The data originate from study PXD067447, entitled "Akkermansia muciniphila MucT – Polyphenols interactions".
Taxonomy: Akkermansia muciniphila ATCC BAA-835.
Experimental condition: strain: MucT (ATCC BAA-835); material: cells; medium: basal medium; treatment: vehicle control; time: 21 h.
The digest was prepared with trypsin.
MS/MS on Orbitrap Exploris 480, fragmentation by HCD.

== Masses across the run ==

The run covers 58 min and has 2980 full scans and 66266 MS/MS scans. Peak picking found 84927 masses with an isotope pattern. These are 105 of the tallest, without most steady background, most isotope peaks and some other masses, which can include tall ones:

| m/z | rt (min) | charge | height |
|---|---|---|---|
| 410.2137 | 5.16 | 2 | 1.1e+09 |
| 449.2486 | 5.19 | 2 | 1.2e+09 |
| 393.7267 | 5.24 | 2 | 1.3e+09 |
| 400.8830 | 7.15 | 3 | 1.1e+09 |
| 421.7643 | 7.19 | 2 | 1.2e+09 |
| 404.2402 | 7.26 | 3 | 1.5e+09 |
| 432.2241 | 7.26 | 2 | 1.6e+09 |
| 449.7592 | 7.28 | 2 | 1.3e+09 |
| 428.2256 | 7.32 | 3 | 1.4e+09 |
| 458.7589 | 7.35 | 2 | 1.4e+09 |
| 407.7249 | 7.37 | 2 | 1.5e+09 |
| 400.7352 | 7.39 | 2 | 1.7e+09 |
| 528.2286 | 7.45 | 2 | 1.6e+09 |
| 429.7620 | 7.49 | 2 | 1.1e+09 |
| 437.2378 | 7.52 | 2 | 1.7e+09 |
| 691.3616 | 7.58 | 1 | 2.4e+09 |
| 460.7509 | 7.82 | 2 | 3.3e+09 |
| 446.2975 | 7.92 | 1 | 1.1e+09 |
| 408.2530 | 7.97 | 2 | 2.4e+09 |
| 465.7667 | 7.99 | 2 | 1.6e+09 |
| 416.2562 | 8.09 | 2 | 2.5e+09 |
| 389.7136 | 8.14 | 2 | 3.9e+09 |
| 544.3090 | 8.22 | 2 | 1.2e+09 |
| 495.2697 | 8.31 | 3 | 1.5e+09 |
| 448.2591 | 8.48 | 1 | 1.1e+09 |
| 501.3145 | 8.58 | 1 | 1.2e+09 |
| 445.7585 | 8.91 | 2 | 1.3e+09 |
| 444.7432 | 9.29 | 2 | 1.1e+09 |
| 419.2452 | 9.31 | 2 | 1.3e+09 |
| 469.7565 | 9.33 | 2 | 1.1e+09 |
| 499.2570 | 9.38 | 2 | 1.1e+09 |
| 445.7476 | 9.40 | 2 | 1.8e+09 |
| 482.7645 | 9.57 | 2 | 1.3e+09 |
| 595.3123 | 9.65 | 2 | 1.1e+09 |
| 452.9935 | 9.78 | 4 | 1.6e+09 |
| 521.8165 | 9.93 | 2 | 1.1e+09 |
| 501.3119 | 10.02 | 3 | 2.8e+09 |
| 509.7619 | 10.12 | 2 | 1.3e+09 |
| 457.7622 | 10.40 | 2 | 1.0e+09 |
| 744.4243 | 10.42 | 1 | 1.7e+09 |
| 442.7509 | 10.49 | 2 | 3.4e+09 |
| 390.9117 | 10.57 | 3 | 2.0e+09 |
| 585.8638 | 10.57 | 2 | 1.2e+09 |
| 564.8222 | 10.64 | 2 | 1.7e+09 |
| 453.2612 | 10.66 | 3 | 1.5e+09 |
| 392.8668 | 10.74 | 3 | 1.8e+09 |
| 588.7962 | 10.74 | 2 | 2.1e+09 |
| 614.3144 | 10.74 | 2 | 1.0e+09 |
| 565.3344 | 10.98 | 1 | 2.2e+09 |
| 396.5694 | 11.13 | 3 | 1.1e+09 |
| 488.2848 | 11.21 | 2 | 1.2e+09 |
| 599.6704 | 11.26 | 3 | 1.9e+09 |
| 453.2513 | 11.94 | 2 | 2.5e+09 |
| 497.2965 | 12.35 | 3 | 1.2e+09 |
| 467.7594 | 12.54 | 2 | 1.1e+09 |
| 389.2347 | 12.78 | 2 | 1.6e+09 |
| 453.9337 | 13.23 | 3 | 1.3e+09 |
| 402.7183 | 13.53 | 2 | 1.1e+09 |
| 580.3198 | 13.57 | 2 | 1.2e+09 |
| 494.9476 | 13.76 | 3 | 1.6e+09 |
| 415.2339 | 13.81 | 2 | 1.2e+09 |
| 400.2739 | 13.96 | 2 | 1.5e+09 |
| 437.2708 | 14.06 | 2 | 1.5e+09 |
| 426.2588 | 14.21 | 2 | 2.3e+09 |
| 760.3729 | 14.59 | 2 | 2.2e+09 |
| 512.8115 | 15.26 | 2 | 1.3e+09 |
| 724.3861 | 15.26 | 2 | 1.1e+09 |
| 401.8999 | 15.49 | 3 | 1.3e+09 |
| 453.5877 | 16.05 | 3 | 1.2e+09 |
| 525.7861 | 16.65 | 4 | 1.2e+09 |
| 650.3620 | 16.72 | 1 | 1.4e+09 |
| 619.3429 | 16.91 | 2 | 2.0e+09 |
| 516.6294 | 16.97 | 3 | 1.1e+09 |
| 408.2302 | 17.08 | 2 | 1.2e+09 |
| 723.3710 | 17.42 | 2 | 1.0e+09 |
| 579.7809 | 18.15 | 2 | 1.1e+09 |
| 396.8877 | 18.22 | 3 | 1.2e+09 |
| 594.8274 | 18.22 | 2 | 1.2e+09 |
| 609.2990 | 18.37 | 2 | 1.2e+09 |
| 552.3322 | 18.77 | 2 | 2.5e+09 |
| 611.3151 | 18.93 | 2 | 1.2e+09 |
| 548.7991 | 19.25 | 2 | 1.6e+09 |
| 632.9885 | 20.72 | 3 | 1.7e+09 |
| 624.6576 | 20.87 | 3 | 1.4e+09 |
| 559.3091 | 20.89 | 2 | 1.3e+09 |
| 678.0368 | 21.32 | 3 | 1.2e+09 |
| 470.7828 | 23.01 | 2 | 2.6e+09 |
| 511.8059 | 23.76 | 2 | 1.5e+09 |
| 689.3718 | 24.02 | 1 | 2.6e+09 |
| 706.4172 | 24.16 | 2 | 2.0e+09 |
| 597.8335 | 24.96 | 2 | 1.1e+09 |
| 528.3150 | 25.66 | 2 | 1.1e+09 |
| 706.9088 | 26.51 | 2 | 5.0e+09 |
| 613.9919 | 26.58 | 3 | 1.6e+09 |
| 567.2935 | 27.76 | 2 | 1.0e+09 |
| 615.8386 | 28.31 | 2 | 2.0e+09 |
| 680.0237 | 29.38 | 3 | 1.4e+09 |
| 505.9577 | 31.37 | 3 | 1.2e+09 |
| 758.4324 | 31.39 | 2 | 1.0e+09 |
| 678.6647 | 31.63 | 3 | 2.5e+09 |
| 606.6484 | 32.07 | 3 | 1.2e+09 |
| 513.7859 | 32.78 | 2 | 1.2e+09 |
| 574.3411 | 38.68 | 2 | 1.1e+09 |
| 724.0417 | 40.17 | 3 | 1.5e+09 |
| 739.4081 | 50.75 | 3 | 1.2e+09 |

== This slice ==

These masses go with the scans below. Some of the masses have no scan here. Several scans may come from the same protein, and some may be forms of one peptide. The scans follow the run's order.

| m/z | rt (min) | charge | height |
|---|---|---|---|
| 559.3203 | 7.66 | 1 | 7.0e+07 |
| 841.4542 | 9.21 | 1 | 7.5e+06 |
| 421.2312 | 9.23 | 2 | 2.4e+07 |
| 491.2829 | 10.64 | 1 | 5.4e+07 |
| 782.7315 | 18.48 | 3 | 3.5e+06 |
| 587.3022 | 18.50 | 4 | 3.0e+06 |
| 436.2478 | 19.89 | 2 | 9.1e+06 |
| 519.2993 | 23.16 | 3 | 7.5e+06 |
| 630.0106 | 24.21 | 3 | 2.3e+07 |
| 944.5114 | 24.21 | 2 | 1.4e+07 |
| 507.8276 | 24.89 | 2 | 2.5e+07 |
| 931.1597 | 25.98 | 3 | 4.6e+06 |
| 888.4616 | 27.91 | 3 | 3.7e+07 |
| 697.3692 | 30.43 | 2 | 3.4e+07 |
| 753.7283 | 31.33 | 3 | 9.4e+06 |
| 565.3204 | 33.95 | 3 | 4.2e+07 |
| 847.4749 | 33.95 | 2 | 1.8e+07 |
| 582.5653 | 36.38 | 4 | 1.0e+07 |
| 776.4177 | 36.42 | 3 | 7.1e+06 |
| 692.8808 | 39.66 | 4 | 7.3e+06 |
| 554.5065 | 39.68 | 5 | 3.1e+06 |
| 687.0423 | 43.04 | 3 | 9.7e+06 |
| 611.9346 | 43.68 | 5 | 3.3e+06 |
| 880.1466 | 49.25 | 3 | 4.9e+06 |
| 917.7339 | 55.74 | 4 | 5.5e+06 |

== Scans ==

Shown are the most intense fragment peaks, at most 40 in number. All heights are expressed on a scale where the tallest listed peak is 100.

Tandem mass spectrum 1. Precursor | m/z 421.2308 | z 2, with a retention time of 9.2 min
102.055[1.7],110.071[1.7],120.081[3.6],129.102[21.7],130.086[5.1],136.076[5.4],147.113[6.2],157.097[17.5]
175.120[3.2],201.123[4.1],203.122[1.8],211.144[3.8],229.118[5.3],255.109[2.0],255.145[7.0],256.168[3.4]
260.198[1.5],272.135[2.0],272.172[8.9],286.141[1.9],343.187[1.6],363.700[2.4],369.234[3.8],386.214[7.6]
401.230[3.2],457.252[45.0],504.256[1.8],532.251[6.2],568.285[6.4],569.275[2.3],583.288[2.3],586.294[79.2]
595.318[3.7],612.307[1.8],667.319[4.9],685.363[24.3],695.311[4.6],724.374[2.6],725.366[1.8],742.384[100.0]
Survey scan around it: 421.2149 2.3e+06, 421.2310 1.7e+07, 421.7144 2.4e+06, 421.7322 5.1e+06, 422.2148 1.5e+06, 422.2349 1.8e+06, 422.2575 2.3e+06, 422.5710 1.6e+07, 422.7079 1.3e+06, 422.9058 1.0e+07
Fragment matches: 175.120 = y1 +R | 272.172 = y2 +P | 386.214 = y3 +N | 457.252 = y4 +A | 586.294 = y5 +E | 685.363 = y6 +V | 343.187 = y6(2+) | 742.384 = y7 +G | 157.097 = b2 +VG | 256.168 = b3 +V | 255.145 = y2-NH3 | 568.285 = y5-H2O | 724.374 = y7-H2O | 129.102 = a2 | 201.123 = int(VE-CO) | 229.118 = int(VE) | 286.141 = int(GVE) | 102.055 = E immonium
Candidates, best first:
#1 VGVEANPR - 99%

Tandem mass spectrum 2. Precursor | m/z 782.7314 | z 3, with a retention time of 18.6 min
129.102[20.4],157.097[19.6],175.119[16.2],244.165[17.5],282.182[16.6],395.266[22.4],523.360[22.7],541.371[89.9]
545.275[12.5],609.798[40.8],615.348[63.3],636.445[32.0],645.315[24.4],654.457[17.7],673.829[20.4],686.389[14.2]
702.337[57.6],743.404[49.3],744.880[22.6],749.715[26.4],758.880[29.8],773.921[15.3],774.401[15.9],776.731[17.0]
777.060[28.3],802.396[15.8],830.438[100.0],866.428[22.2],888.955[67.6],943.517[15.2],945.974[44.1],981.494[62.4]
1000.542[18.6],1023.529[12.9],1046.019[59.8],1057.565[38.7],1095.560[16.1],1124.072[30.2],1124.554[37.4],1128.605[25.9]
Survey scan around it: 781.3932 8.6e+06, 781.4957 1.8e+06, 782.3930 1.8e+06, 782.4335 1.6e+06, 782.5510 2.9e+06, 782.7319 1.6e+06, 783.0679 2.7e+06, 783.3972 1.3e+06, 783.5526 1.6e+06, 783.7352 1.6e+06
Relative to scan 1, this peptide measures about 1504.73 Da heavier. The peaks in common include scan 1's b2 and y1. Shifted by that mass, divided by the ion's charge: that scan's y6(2+) to 1095.560 (y21(2+) here).
Fragment matches: 175.119 = y1 +R | 615.348 = y5 | 686.389 = y6 +A | 743.404 = y7 +G | 830.438 = y8 +S | 943.517 = y9 +L | 1000.542 = y10 +G | 1057.565 = y11 +G | 1128.605 = y12 +A | 888.955 = y17(2+) | 945.974 = y18(2+) +N | 981.494 = y19(2+) +A | 1046.019 = y20(2+) +E | 1095.560 = y21(2+) +V | 1124.072 = y22(2+) +G | 749.715 = y22(3+) | 157.097 = b2 +VG | 545.275 = b10(2+) | 609.798 = b11(2+) +E | 645.315 = b12(2+) +A | 673.829 = b13(2+) +G | 702.337 = b14(2+) +G | 758.880 = b15(2+) +L | 802.396 = b16(2+) +S | 866.428 = b18(2+) +GA | 129.102 = a2 | 776.731 = parent-H2O(3+) | 777.060 = parent-NH3(3+) | 282.182 = int(APL)
Candidates, best first:
#1 VGVEANPRHEEAGGLSGAPLTER - 99%

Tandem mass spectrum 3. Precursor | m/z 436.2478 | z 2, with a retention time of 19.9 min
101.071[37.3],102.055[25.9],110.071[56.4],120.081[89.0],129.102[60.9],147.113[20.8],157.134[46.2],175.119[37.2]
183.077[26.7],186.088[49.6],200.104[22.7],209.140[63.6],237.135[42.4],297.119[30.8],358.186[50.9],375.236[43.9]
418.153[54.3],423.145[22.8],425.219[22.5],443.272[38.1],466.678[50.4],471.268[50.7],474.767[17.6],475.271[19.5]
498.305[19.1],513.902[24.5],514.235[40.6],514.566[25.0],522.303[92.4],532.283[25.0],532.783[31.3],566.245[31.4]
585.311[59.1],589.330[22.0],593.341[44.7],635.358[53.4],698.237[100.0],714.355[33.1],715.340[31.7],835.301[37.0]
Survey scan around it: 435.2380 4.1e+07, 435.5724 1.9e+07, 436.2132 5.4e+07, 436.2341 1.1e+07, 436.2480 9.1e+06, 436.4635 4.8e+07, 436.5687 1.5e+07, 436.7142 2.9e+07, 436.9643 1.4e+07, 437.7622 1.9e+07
Fragment matches: 147.113 = y1 +K | 425.219 = y3 +FM | 635.358 = y5 +PI | 237.135 = b2 +HV | 129.102 = y1-H2O | 209.140 = a2 | 110.071 = H immonium | 120.081 = F immonium
Candidates, best first:
#1 HVPIFMK - 90%

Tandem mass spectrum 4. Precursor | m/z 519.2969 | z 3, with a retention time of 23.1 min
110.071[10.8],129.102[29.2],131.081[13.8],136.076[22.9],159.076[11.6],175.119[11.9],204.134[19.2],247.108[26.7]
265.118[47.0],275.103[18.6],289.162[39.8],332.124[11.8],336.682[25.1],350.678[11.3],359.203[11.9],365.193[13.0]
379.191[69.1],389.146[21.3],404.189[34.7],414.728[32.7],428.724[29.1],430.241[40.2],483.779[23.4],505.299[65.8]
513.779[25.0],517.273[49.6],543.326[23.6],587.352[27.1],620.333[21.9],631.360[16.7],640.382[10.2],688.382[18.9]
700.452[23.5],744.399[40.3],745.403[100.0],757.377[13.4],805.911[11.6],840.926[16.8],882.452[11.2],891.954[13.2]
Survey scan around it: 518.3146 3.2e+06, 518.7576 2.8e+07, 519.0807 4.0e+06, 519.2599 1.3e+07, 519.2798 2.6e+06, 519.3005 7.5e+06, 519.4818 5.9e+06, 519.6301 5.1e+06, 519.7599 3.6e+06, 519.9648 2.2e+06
Fragment matches: 204.134 = y2 +GK | 587.352 = y6 | 159.076 = b2 +SA | 350.678 = b6(2+) | 757.377 = b7 +G | 379.191 = b7(2+) | 428.724 = b8(2+) +V | 513.779 = b10(2+) +LG | 620.333 = b12(2+) +VN | 129.102 = y1-H2O | 131.081 = a2 | 110.071 = H immonium
Candidates, best first:
#1 SATRFHGVLGVNIGK - 99%
Another precursor seems to contribute: SALPHNKTQRFEAEATLGPLASPR (5+), giving 175.119 = y1 | 359.203 = y3 | 430.241 = y4 | 543.326 = y5 | 640.382 = y6

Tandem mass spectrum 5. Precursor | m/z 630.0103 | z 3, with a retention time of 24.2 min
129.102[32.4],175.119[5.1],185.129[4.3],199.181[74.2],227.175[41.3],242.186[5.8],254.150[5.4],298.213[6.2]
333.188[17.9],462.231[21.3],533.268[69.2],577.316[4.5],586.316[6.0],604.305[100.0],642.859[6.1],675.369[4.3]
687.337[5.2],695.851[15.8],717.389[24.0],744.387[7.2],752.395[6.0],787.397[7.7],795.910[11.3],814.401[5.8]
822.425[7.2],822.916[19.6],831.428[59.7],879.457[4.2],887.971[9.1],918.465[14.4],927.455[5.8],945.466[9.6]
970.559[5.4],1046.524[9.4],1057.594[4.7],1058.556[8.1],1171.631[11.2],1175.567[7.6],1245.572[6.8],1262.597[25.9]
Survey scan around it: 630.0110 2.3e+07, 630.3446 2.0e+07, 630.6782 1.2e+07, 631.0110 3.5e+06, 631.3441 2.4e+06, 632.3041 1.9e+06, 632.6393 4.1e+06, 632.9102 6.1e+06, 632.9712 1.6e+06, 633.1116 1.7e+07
Fragment matches: 175.119 = y1 +R | 333.188 = y3 +TG | 462.231 = y4 +E | 533.268 = y5 +A | 604.305 = y6 +A | 717.389 = y7 +L | 831.428 = y8 +N | 918.465 = y9 +S | 1046.524 = y10 +Q | 1175.567 = y11 +E | 1262.597 = y12 +S | 695.851 = y13(2+) +K | 752.395 = y14(2+) +L | 795.910 = y15(2+) +S | 887.971 = y17(2+) +LA | 227.175 = b2 +LL | 298.213 = b3 +A | 970.559 = b9 | 1057.594 = b10 +S | 1171.631 = b11 +N | 586.316 = b11(2+) | 642.859 = b12(2+) +L | 814.401 = y8-NH3 | 1245.572 = y12-NH3 | 687.337 = y13-NH3(2+) | 787.397 = y15-NH3(2+) | 822.425 = y16-H2O(2+) | 822.916 = y16-NH3(2+) | 879.457 = y17-NH3(2+) | 577.316 = b11-H2O(2+) | 199.181 = a2 | 185.129 = int(LA) | 242.186 = int(LK)
Candidates, best first:
#1 LLASLKSEQSNLAAETGR - 99%

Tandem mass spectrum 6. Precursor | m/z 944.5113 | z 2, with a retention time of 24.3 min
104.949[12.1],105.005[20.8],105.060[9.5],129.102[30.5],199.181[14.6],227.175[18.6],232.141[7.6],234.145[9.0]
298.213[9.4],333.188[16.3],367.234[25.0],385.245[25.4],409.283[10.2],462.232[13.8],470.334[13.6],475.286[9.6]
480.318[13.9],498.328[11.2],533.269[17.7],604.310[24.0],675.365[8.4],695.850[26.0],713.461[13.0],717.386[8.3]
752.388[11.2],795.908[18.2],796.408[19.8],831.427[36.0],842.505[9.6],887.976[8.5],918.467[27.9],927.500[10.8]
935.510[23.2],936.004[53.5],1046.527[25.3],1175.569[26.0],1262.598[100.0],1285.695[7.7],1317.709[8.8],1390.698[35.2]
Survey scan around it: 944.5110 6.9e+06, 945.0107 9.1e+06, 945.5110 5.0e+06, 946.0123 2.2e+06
Same neutral mass as scan 5, in a different charge state and at about the same time. Shared peaks include that scan's y9, y10, y11, y12, y13(2+), y14(2+), y15(2+) and y17(2+).
Fragment matches: 232.141 = y2 +GR | 333.188 = y3 +T | 462.232 = y4 +E | 533.269 = y5 +A | 604.310 = y6 +A | 717.386 = y7 +L | 831.427 = y8 +N | 918.467 = y9 +S | 1046.527 = y10 +Q | 1175.569 = y11 +E | 1262.598 = y12 +S | 1390.698 = y13 +K | 695.850 = y13(2+) | 752.388 = y14(2+) +L | 795.908 = y15(2+) +S | 887.976 = y17(2+) +LA | 227.175 = b2 +LL | 298.213 = b3 +A | 385.245 = b4 +S | 498.328 = b5 +L | 713.461 = b7 +KS | 842.505 = b8 +E | 367.234 = b4-H2O | 480.318 = b5-H2O | 199.181 = a2 | 470.334 = a5 | 935.510 = parent-H2O(2+) | 936.004 = parent-NH3(2+) | 796.408 = y15(2+) M+1
Candidates, best first:
#1 LLASLKSEQSNLAAETGR - 99%

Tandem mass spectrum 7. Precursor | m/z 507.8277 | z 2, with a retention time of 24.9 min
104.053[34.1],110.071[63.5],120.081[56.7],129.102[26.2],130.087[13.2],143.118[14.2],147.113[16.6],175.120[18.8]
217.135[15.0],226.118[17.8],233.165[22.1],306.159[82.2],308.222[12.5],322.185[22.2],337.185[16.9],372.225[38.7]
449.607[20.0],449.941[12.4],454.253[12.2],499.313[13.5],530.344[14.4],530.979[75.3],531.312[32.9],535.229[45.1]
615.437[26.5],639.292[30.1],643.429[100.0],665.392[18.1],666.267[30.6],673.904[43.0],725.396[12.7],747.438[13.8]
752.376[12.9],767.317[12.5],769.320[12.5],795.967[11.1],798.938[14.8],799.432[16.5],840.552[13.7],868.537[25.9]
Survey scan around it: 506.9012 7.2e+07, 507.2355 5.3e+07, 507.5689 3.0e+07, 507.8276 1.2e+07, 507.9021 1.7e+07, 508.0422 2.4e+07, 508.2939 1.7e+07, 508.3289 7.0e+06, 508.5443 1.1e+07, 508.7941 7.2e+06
Fragment matches: 147.113 = y1 +K | 372.225 = y3 +PQ | 530.344 = b4 | 643.429 = b5 +I | 868.537 = b7 +PQ | 129.102 = y1-H2O | 130.087 = y1-NH3 | 233.165 = a2 | 615.437 = a5 | 840.552 = a7 | 499.313 = parent-NH3(2+) | 120.081 = F immonium
Candidates, best first:
#1 LFRLIPQK - 90%
Another precursor seems to contribute: IAHMGELTMNDMR (3+), giving 175.120 = y1 | 306.159 = y2 | 322.185 = b3 | 535.229 = y4 | 639.292 = b6 | 666.267 = y5 | 752.376 = b7 | 767.317 = y6

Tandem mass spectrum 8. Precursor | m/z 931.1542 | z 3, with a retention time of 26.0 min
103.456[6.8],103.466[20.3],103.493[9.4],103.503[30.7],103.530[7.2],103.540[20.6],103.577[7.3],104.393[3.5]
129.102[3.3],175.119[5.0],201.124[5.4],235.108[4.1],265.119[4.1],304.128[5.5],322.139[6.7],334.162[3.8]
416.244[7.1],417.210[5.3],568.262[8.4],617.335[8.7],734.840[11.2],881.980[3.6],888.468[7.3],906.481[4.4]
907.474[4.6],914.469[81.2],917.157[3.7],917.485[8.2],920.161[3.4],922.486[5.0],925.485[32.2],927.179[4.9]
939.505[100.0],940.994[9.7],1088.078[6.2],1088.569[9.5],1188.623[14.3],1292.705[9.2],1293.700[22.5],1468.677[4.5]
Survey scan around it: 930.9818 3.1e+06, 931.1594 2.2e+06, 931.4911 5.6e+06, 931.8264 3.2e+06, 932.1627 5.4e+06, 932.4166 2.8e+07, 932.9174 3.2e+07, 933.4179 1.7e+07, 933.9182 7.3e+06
Fragment matches: 175.119 = y1 +R | 617.335 = y5 | 914.469 = y8 +PAE | 1188.623 = y20(2+) | 416.244 = b3 +KMR | 881.980 = b14(2+) | 939.505 = b15(2+) +D | 1088.078 = b18(2+) +PAE | 925.485 = parent-NH3(3+) | 201.124 = int(SL)
Candidates, best first:
#1 KMRPLRPHIQMVFQDPAESLNQR - 60%
#2 none of these - 40%

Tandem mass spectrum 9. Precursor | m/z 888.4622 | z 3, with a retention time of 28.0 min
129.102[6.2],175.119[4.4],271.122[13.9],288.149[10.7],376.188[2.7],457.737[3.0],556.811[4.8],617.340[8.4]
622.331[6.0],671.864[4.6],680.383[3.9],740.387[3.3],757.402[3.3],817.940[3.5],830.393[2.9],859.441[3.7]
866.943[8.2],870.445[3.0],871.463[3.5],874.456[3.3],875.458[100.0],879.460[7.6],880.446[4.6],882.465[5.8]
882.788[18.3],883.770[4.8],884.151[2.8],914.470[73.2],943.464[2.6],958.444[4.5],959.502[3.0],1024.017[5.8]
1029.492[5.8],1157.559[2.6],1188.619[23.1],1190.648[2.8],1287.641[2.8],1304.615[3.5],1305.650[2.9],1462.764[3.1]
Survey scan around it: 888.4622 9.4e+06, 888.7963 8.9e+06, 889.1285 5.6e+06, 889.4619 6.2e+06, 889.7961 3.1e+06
Fragment matches: 175.119 = y1 +R | 617.340 = y5 | 914.470 = y8 +PAE | 457.737 = y8(2+) | 1029.492 = y9 +D | 1157.559 = y10 +Q | 1304.615 = y11 +F | 1188.619 = y20(2+) | 288.149 = b2 +MR | 680.383 = b11(2+) | 817.940 = b13(2+) +FQ | 875.458 = b14(2+) +D | 959.502 = b16(2+) +PA | 1024.017 = b17(2+) +E | 271.122 = b2-NH3 | 871.463 = b7-NH3 | 556.811 = b9-NH3(2+) | 622.331 = b10-NH3(2+) | 671.864 = b11-NH3(2+) | 866.943 = b14-NH3(2+) | 882.465 = parent-H2O(3+) | 882.788 = parent-NH3(3+)
Candidates, best first:
#1 MRPLRPHIQMVFQDPAESLNQR - 90%

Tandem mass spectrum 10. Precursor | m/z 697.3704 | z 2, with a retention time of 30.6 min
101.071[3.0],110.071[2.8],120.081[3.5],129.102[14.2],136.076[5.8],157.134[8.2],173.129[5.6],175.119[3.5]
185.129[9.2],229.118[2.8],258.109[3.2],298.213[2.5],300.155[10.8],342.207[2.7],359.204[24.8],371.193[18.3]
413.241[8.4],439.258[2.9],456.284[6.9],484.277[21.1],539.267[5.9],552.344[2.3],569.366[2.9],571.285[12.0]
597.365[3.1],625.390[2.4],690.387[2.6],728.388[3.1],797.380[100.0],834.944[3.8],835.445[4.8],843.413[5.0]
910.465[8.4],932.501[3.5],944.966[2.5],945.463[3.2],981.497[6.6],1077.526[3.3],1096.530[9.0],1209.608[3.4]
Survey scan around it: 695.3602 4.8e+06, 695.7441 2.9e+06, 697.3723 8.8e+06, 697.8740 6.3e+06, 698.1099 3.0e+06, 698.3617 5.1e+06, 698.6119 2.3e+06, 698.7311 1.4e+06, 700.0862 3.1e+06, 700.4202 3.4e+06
Fragment matches: 175.119 = y1 +R | 359.204 = y3 +PS | 571.285 = y5 +PD | 797.380 = y7 +PE | 910.465 = y8 +I | 981.497 = y9 +A | 1096.530 = y10 +D | 1209.608 = y11 +L | 185.129 = b2 +AL | 298.213 = b3 +L | 413.241 = b4 +D | 484.277 = b5 +A | 597.365 = b6 +I | 157.134 = a2 | 456.284 = a5 | 569.366 = a6 | 229.118 = int(LD) | 300.155 = int(LDA)
Candidates, best first:
#1 ALLDAIPEPDPSR - 99%

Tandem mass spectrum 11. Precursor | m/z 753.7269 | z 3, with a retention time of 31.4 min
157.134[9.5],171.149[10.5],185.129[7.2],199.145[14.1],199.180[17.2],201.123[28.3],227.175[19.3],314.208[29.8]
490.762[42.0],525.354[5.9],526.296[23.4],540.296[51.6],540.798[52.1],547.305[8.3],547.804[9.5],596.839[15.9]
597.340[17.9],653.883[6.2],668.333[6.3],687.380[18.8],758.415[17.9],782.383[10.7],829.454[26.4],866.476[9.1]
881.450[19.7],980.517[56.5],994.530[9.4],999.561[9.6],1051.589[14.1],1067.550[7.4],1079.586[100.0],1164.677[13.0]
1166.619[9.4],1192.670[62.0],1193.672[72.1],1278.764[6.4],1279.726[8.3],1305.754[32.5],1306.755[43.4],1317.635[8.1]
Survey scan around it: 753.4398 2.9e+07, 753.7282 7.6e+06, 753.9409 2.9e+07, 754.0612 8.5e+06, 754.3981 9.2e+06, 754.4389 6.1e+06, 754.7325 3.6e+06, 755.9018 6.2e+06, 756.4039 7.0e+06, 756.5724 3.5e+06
Fragment matches: 687.380 = y6 | 758.415 = y7 +A | 829.454 = y8 +A | 999.561 = y10 +GI | 185.129 = b2 +AI | 1317.635 = b12 | 157.134 = a2
Candidates, best first:
#1 AIINRMGFNNEGIAAGVENIR - 90%

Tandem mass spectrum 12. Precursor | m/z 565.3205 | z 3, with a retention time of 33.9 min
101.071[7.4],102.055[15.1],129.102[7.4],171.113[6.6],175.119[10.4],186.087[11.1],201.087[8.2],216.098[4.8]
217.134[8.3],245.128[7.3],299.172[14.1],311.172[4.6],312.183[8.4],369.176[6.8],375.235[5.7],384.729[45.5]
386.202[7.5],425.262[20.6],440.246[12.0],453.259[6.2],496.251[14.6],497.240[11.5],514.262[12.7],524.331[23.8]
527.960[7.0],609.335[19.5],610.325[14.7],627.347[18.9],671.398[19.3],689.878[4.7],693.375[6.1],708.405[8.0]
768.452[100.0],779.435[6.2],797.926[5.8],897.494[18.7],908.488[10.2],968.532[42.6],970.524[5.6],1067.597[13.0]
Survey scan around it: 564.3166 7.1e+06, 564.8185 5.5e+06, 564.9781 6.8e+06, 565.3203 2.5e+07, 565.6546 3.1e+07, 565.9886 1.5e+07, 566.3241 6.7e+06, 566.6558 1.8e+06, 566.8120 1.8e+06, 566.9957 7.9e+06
Fragment matches: 175.119 = y1 +R | 425.262 = y3 +IH | 524.331 = y4 +V | 671.398 = y5 +F | 768.452 = y6 +P | 384.729 = y6(2+) | 897.494 = y7 +E | 968.532 = y8 +A | 1067.597 = y9 +V | 216.098 = b2 +QS | 386.202 = b4 +IG | 514.262 = b5 +Q | 627.347 = b6 +I | 440.246 = y7-H2O(2+) | 311.172 = b3-H2O | 369.176 = b4-NH3 | 496.251 = b5-H2O | 497.240 = b5-NH3 | 609.335 = b6-H2O | 610.325 = b6-NH3 | 708.405 = b7-H2O | 779.435 = b8-H2O | 908.488 = b9-H2O | 101.071 = a1 | 171.113 = int(IG) | 186.087 = int(GQ) | 201.087 = int(AE) | 217.134 = int(PF-CO) | 245.128 = int(PF) | 299.172 = int(IGQ) | 102.055 = E immonium
Candidates, best first:
#1 QSIGQIVAEPFVIHR - 99%

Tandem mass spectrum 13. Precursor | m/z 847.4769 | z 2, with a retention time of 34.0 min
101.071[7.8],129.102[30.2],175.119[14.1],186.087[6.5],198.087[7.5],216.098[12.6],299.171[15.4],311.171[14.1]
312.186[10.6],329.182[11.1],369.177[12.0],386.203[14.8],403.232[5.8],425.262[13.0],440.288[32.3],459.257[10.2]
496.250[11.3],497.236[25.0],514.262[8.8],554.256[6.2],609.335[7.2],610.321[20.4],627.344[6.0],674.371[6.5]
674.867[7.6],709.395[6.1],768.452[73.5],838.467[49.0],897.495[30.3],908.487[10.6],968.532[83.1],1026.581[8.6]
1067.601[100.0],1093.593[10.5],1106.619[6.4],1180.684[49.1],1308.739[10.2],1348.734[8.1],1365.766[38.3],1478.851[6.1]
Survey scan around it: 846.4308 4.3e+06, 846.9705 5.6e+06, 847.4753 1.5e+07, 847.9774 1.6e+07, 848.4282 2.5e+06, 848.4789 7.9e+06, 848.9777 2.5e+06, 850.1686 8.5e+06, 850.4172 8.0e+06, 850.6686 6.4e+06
The same neutral mass as scan 12, at another charge and at about the same time. Recurring here: that scan's b5, b6, y1, y3, y6, y7, y8 and y9.
Fragment matches: 175.119 = y1 +R | 425.262 = y3 +IH | 768.452 = y6 +PFV | 897.495 = y7 +E | 968.532 = y8 +A | 1067.601 = y9 +V | 1180.684 = y10 +I | 1308.739 = y11 +Q | 1365.766 = y12 +G | 1478.851 = y13 +I | 216.098 = b2 +QS | 329.182 = b3 +I | 386.203 = b4 +G | 514.262 = b5 +Q | 627.344 = b6 +I | 1348.734 = y12-NH3 | 674.867 = y12-NH3(2+) | 198.087 = b2-H2O | 311.171 = b3-H2O | 369.177 = b4-NH3 | 496.250 = b5-H2O | 497.236 = b5-NH3 | 609.335 = b6-H2O | 610.321 = b6-NH3 | 709.395 = b7-NH3 | 908.487 = b9-H2O | 101.071 = a1 | 838.467 = parent-H2O(2+) | 186.087 = int(GQ) | 299.171 = int(IGQ)
Candidates, best first:
#1 QSIGQIVAEPFVIHR - 99%

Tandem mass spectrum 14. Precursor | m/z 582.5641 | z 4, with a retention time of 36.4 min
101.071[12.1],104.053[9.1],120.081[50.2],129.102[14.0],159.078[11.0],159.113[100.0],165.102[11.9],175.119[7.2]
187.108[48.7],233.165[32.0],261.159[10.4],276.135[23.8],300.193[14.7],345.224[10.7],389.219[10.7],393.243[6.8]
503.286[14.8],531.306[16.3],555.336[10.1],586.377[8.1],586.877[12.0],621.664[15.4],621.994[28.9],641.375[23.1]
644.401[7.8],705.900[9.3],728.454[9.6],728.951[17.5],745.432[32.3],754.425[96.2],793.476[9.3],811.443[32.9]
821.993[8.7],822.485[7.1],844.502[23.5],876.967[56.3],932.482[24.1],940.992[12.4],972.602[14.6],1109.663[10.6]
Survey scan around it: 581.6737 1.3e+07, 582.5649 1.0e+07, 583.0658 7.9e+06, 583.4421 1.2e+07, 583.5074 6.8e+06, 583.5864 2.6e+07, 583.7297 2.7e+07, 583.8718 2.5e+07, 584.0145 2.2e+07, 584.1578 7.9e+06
Fragment matches: 175.119 = y1 +R | 345.224 = y3 +GL | 531.306 = y4 +W | 745.432 = y6 +TL | 844.502 = y7 +V | 972.602 = y8 +K | 1109.663 = y9 +H | 555.336 = y9(2+) | 641.375 = y11(2+) +TA | 705.900 = y12(2+) +E | 754.425 = y13(2+) +P | 503.286 = y13(3+) | 811.443 = y14(2+) +N | 876.967 = y15(2+) +M | 940.992 = y16(2+) +Q | 187.108 = b2 +SV | 300.193 = b3 +L | 932.482 = y16-NH3(2+) | 159.113 = a2 | 233.165 = int(LF-CO) | 261.159 = int(LF) | 276.135 = int(FQ) | 389.219 = int(LFQ) | 101.071 = Q immonium | 104.053 = M immonium | 120.081 = F immonium
Candidates, best first:
#1 SVLFQMNPETAHKVTLWGLR - 99%

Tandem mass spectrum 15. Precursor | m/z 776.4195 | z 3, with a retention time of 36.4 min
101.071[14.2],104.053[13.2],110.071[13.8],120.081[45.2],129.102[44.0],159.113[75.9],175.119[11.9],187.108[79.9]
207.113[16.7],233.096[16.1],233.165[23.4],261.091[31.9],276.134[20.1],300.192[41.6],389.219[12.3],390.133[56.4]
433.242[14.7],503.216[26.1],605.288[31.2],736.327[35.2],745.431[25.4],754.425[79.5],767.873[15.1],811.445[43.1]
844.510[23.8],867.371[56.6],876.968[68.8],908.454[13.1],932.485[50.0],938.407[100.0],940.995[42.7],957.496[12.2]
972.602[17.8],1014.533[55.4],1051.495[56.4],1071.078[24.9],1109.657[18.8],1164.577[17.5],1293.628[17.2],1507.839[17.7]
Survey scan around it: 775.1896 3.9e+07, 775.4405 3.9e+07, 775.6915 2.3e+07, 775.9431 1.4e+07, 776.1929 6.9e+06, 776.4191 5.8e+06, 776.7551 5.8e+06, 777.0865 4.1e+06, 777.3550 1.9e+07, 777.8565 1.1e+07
The same neutral mass as scan 14, at another charge and at about the same time. Shared peaks include scan 14's y6, y7, y8, y9, y13(2+), y14(2+), y15(2+) and y16(2+).
Fragment matches: 175.119 = y1 +R | 745.431 = y6 | 844.510 = y7 +V | 972.602 = y8 +K | 1109.657 = y9 +H | 1507.839 = y13 | 754.425 = y13(2+) | 811.445 = y14(2+) +N | 876.968 = y15(2+) +M | 940.995 = y16(2+) +Q | 1014.533 = y17(2+) +F | 1071.078 = y18(2+) +L | 187.108 = b2 +SV | 300.192 = b3 +L | 932.485 = y16-NH3(2+) | 159.113 = a2 | 276.134 = int(FQ) | 389.219 = int(LFQ) | 101.071 = Q immonium | 104.053 = M immonium | 110.071 = H immonium | 120.081 = F immonium
Candidates, best first:
#1 SVLFQMNPETAHKVTLWGLR - 99%
Another precursor seems to contribute: MEELLAMMGDGTQK (2+), giving 261.091 = b2 | 390.133 = b3 | 433.242 = y4 | 503.216 = b4 | 605.288 = y6 | 736.327 = y7 | 867.371 = y8 | 938.407 = y9 | 1051.495 = y10 | 1164.577 = y11 | 1293.628 = y12

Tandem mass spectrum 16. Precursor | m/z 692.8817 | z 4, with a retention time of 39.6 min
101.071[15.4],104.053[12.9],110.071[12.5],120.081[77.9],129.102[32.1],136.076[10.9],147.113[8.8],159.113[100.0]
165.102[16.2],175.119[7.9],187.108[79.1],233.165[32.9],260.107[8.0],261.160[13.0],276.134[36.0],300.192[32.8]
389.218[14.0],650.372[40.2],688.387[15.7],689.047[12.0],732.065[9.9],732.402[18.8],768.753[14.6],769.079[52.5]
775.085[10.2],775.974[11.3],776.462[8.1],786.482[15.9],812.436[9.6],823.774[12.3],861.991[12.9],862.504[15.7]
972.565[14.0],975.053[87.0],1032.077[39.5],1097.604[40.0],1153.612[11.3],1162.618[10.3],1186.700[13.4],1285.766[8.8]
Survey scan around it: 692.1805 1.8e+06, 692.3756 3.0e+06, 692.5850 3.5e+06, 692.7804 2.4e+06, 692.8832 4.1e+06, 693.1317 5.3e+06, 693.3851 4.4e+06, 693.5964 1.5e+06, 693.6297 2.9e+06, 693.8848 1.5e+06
Compared with scan 15, this peptide measures about 441.26 Da heavier. The peaks in common include scan 15's b2 and b3. Moved by the same mass, divided by the ion's charge: that scan's y6 to 1186.700 (y10 here), y7 to 1285.766 (y11 here), y13(2+) to 975.053 (y17(2+) here), y14(2+) to 1032.077 (y18(2+) here), y15(2+) to 1097.604 (y19(2+) here).
Fragment matches: 147.113 = y1 +K | 786.482 = y7 | 972.565 = y8 +W | 1186.700 = y10 +TL | 1285.766 = y11 +V | 775.974 = y13(2+) +HK | 975.053 = y17(2+) | 650.372 = y17(3+) | 1032.077 = y18(2+) +N | 688.387 = y18(3+) | 1097.604 = y19(2+) +M | 732.065 = y19(3+) | 823.774 = y21(3+) +FQ | 187.108 = b2 +SV | 300.192 = b3 +L | 129.102 = y1-H2O | 159.113 = a2 | 233.165 = int(LF-CO) | 260.107 = int(QM) | 261.160 = int(LF) | 276.134 = int(FQ) | 389.218 = int(LFQ) | 101.071 = Q immonium | 104.053 = M immonium | 110.071 = H immonium | 120.081 = F immonium | 732.402 = y19(3+) M+1
Candidates, best first:
#1 SVLFQMNPETAHKVTLWGLRLAEK - 99%

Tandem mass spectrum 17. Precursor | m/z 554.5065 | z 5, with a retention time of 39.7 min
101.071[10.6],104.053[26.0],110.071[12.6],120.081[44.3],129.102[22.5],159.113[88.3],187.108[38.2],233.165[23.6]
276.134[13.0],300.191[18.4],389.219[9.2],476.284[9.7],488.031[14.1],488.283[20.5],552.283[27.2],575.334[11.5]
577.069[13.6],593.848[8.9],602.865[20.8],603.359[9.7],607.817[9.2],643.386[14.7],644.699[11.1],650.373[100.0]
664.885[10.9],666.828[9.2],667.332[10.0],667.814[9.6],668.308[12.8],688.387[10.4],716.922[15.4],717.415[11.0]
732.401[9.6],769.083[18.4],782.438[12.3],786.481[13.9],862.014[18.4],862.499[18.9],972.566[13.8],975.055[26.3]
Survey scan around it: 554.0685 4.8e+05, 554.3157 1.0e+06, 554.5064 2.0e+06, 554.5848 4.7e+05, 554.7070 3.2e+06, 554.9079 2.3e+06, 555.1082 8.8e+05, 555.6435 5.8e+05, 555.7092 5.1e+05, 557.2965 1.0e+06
Same neutral mass as scan 16, at another charge and at about the same time. Recurring here: that scan's b2, b3, y7, y8, y17(2+), y17(3+) and y18(3+).
Fragment matches: 786.481 = y7 | 972.566 = y8 +W | 593.848 = y10(2+) +TL | 643.386 = y11(2+) +V | 862.014 = y15(2+) | 975.055 = y17(2+) +PE | 650.373 = y17(3+) | 688.387 = y18(3+) +N | 187.108 = b2 +SV | 300.191 = b3 +L | 129.102 = y1-H2O | 159.113 = a2 | 276.134 = int(FQ) | 389.219 = int(LFQ) | 101.071 = Q immonium | 104.053 = M immonium | 110.071 = H immonium | 120.081 = F immonium
Candidates, best first:
#1 SVLFQMNPETAHKVTLWGLRLAEK - 90%

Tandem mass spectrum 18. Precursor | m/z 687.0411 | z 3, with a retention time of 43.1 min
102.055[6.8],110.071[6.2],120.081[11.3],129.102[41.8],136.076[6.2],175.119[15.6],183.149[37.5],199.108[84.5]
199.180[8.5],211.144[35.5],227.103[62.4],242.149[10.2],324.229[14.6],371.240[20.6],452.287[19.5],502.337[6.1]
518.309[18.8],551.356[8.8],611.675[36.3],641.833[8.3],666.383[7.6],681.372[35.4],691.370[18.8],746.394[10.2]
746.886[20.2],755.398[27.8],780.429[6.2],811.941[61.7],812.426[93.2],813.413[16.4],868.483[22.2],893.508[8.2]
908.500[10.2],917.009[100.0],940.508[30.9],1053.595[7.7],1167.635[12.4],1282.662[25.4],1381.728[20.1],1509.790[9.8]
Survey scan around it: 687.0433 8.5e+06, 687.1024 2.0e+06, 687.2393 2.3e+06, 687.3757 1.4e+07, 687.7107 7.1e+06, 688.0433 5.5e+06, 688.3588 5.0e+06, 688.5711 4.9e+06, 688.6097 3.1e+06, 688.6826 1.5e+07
Fragment matches: 175.119 = y1 +R | 371.240 = y3 +PV | 518.309 = y4 +F | 681.372 = y5 +Y | 940.508 = y7 +KM | 1053.595 = y8 +L | 1167.635 = y9 +N | 1282.662 = y10 +D | 641.833 = y10(2+) | 1381.728 = y11 +V | 691.370 = y11(2+) | 1509.790 = y12 +Q | 755.398 = y12(2+) | 811.941 = y13(2+) +L | 868.483 = y14(2+) +L | 917.009 = y15(2+) +P | 611.675 = y15(3+) | 227.103 = b2 +PE | 746.394 = y12-H2O(2+) | 746.886 = y12-NH3(2+) | 908.500 = y15-NH3(2+) | 199.108 = a2 | 183.149 = int(PL-CO) | 211.144 = int(PL) | 242.149 = int(LQ) | 324.229 = int(PLL) | 452.287 = int(PLLQ) | 551.356 = int(PLLQV) | 666.383 = int(PLLQVD) | 102.055 = E immonium | 120.081 = F immonium | 136.076 = Y immonium
Candidates, best first:
#1 PEPLLQVDNLKMYFPVR - 99%

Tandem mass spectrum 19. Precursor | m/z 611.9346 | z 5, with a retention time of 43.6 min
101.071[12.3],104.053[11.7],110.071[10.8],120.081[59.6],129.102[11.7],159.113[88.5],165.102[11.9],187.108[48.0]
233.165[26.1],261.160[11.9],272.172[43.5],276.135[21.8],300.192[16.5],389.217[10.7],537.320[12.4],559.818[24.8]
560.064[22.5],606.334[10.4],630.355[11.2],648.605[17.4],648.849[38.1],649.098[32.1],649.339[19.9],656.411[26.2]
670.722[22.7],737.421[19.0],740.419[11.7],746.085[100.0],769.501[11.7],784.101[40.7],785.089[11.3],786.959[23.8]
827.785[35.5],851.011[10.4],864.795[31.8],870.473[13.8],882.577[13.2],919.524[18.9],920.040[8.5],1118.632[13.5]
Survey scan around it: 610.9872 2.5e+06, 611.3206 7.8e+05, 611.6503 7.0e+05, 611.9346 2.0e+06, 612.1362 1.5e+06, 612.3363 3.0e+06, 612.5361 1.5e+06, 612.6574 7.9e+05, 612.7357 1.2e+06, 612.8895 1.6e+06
Against scan 16, the neutral mass is about 287.14 Da heavier. The peaks in common include scan 16's b2 and b3. Shifted by that mass, divided by the ion's charge: that scan's y13(2+) to 919.524 (y15(2+) here), y17(2+) to 1118.632 (y19(2+) here), y17(3+) to 746.085 (y19(3+) here), y18(3+) to 784.101 (y20(3+) here), y19(3+) to 827.785 (y21(3+) here).
Fragment matches: 537.320 = y9(2+) | 630.355 = y10(2+) +W | 737.421 = y12(2+) +TL | 786.959 = y13(2+) +V | 851.011 = y14(2+) +K | 919.524 = y15(2+) +H | 670.722 = y17(3+) +TA | 1118.632 = y19(2+) +PE | 746.085 = y19(3+) | 784.101 = y20(3+) +N | 827.785 = y21(3+) +M | 870.473 = y22(3+) +Q | 187.108 = b2 +SV | 300.192 = b3 +L | 159.113 = a2 | 233.165 = int(LF-CO) | 261.160 = int(LF) | 276.135 = int(FQ) | 389.217 = int(LFQ) | 101.071 = Q immonium | 104.053 = M immonium | 110.071 = H immonium | 120.081 = F immonium
Candidates, best first:
#1 SVLFQMNPETAHKVTLWGLRLAEKMR - 99%

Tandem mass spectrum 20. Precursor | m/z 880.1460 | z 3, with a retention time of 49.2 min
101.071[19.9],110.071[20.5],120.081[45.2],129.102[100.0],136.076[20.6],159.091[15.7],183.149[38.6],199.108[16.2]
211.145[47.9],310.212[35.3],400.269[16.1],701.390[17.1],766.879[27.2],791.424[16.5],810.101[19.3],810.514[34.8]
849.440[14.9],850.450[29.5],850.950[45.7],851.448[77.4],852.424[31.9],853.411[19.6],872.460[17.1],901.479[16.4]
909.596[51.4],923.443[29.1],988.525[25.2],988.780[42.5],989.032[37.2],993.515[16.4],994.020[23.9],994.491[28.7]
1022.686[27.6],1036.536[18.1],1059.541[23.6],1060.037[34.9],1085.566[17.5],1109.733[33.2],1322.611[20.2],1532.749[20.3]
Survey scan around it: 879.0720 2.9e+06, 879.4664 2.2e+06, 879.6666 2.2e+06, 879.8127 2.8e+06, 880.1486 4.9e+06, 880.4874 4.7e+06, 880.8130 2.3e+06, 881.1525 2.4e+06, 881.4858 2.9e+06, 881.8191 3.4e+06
Fragment matches: none made
Candidates, best first: unidentified

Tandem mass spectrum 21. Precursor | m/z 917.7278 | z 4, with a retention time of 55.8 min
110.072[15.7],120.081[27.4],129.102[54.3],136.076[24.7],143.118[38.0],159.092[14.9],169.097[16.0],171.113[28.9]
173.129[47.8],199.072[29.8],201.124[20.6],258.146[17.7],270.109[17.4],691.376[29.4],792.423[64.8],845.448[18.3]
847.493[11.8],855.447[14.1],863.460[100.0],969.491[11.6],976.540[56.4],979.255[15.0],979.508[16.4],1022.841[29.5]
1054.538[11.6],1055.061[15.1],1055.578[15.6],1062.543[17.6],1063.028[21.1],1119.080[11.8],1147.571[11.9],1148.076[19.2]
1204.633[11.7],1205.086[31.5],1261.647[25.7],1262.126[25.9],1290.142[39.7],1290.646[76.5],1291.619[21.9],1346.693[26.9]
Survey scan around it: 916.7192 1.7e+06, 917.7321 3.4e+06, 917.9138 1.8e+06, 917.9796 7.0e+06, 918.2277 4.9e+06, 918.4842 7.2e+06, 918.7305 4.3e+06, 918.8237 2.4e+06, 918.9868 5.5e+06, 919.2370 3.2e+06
Fragment matches: 691.376 = y6 | 792.423 = y7 +T | 863.460 = y8 +A | 976.540 = y9 +I | 171.113 = b2 +VA | 1054.538 = b19(2+) | 1147.571 = b21(2+) +EG | 1290.142 = b24(2+) +LDG | 845.448 = y8-H2O | 143.118 = a2 | 169.097 = int(AP) | 173.129 = int(VT-CO) | 201.124 = int(VT) | 110.072 = H immonium | 120.081 = F immonium | 1148.076 = b21(2+) M+1 | 1290.646 = b24(2+) M+1
Candidates, best first:
#1 VAPDVTDEHIAELSRVFLDEGLDGLIATNTTLSR - 90%

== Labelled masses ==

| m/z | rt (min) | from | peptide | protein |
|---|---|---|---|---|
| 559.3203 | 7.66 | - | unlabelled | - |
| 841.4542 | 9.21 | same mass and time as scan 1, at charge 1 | VGVEANPR | pyrD |
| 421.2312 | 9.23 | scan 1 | VGVEANPR | pyrD |
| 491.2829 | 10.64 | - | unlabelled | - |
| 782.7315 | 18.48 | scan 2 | VGVEANPRHEEAGGLSGAPLTER | pyrD |
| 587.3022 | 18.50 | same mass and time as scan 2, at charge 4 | VGVEANPRHEEAGGLSGAPLTER | pyrD |
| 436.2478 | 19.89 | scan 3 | HVPIFMK | pyrD |
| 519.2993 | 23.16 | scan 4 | SATRFHGVLGVNIGK | pyrD |
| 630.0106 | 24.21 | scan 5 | LLASLKSEQSNLAAETGR | pyrD |
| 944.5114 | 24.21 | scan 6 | LLASLKSEQSNLAAETGR | pyrD |
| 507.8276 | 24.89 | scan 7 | LFRLIPQK | pyrD |
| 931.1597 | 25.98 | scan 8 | KMRPLRPHIQMVFQDPAESLNQR (uncertain) | Oligopeptide/dipeptide ABC transporter, ATPase subunit (B2UN54), if the peptide is right |
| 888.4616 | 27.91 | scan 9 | MRPLRPHIQMVFQDPAESLNQR | Oligopeptide/dipeptide ABC transporter, ATPase subunit (B2UN54) |
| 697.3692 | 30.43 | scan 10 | ALLDAIPEPDPSR | Oligopeptide/dipeptide ABC transporter, ATPase subunit (B2UN54) |
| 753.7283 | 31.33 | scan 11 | AIINRMGFNNEGIAAGVENIR | pyrD |
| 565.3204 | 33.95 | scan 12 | QSIGQIVAEPFVIHR | Oligopeptide/dipeptide ABC transporter, ATPase subunit (B2UN54) |
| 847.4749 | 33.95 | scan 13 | QSIGQIVAEPFVIHR | Oligopeptide/dipeptide ABC transporter, ATPase subunit (B2UN54) |
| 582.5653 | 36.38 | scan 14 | SVLFQMNPETAHKVTLWGLR | pyrD |
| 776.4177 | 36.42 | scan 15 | SVLFQMNPETAHKVTLWGLR | pyrD |
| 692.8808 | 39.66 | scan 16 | SVLFQMNPETAHKVTLWGLRLAEK | pyrD |
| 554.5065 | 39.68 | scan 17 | SVLFQMNPETAHKVTLWGLRLAEK | pyrD |
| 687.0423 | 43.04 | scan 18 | PEPLLQVDNLKMYFPVR | Oligopeptide/dipeptide ABC transporter, ATPase subunit (B2UN54) |
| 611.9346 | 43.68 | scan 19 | SVLFQMNPETAHKVTLWGLRLAEKMR | pyrD |
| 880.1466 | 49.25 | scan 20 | unlabelled | - |
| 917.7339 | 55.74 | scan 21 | VAPDVTDEHIAELSRVFLDEGLDGLIATNTTLSR | pyrD |

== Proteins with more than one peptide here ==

- Scans 1, 2, 3, 4, 5, 6, 7, 11, 14, 15, 16, 17, 19 and 21: 11 peptides of Dihydroorotate dehydrogenase (quinone) (pyrD, B2UNA2). These scans cover residues 11-36, 103-146 and 197-278 of its 348 residues.
- Scans 9, 10, 12, 13 and 18: 4 peptides of Oligopeptide/dipeptide ABC transporter, ATPase subunit (Amuc_1851, B2UN54). These scans cover residues 2-18, 88-124 and 254-266 of its 335 residues. Scan 8 may belong here too.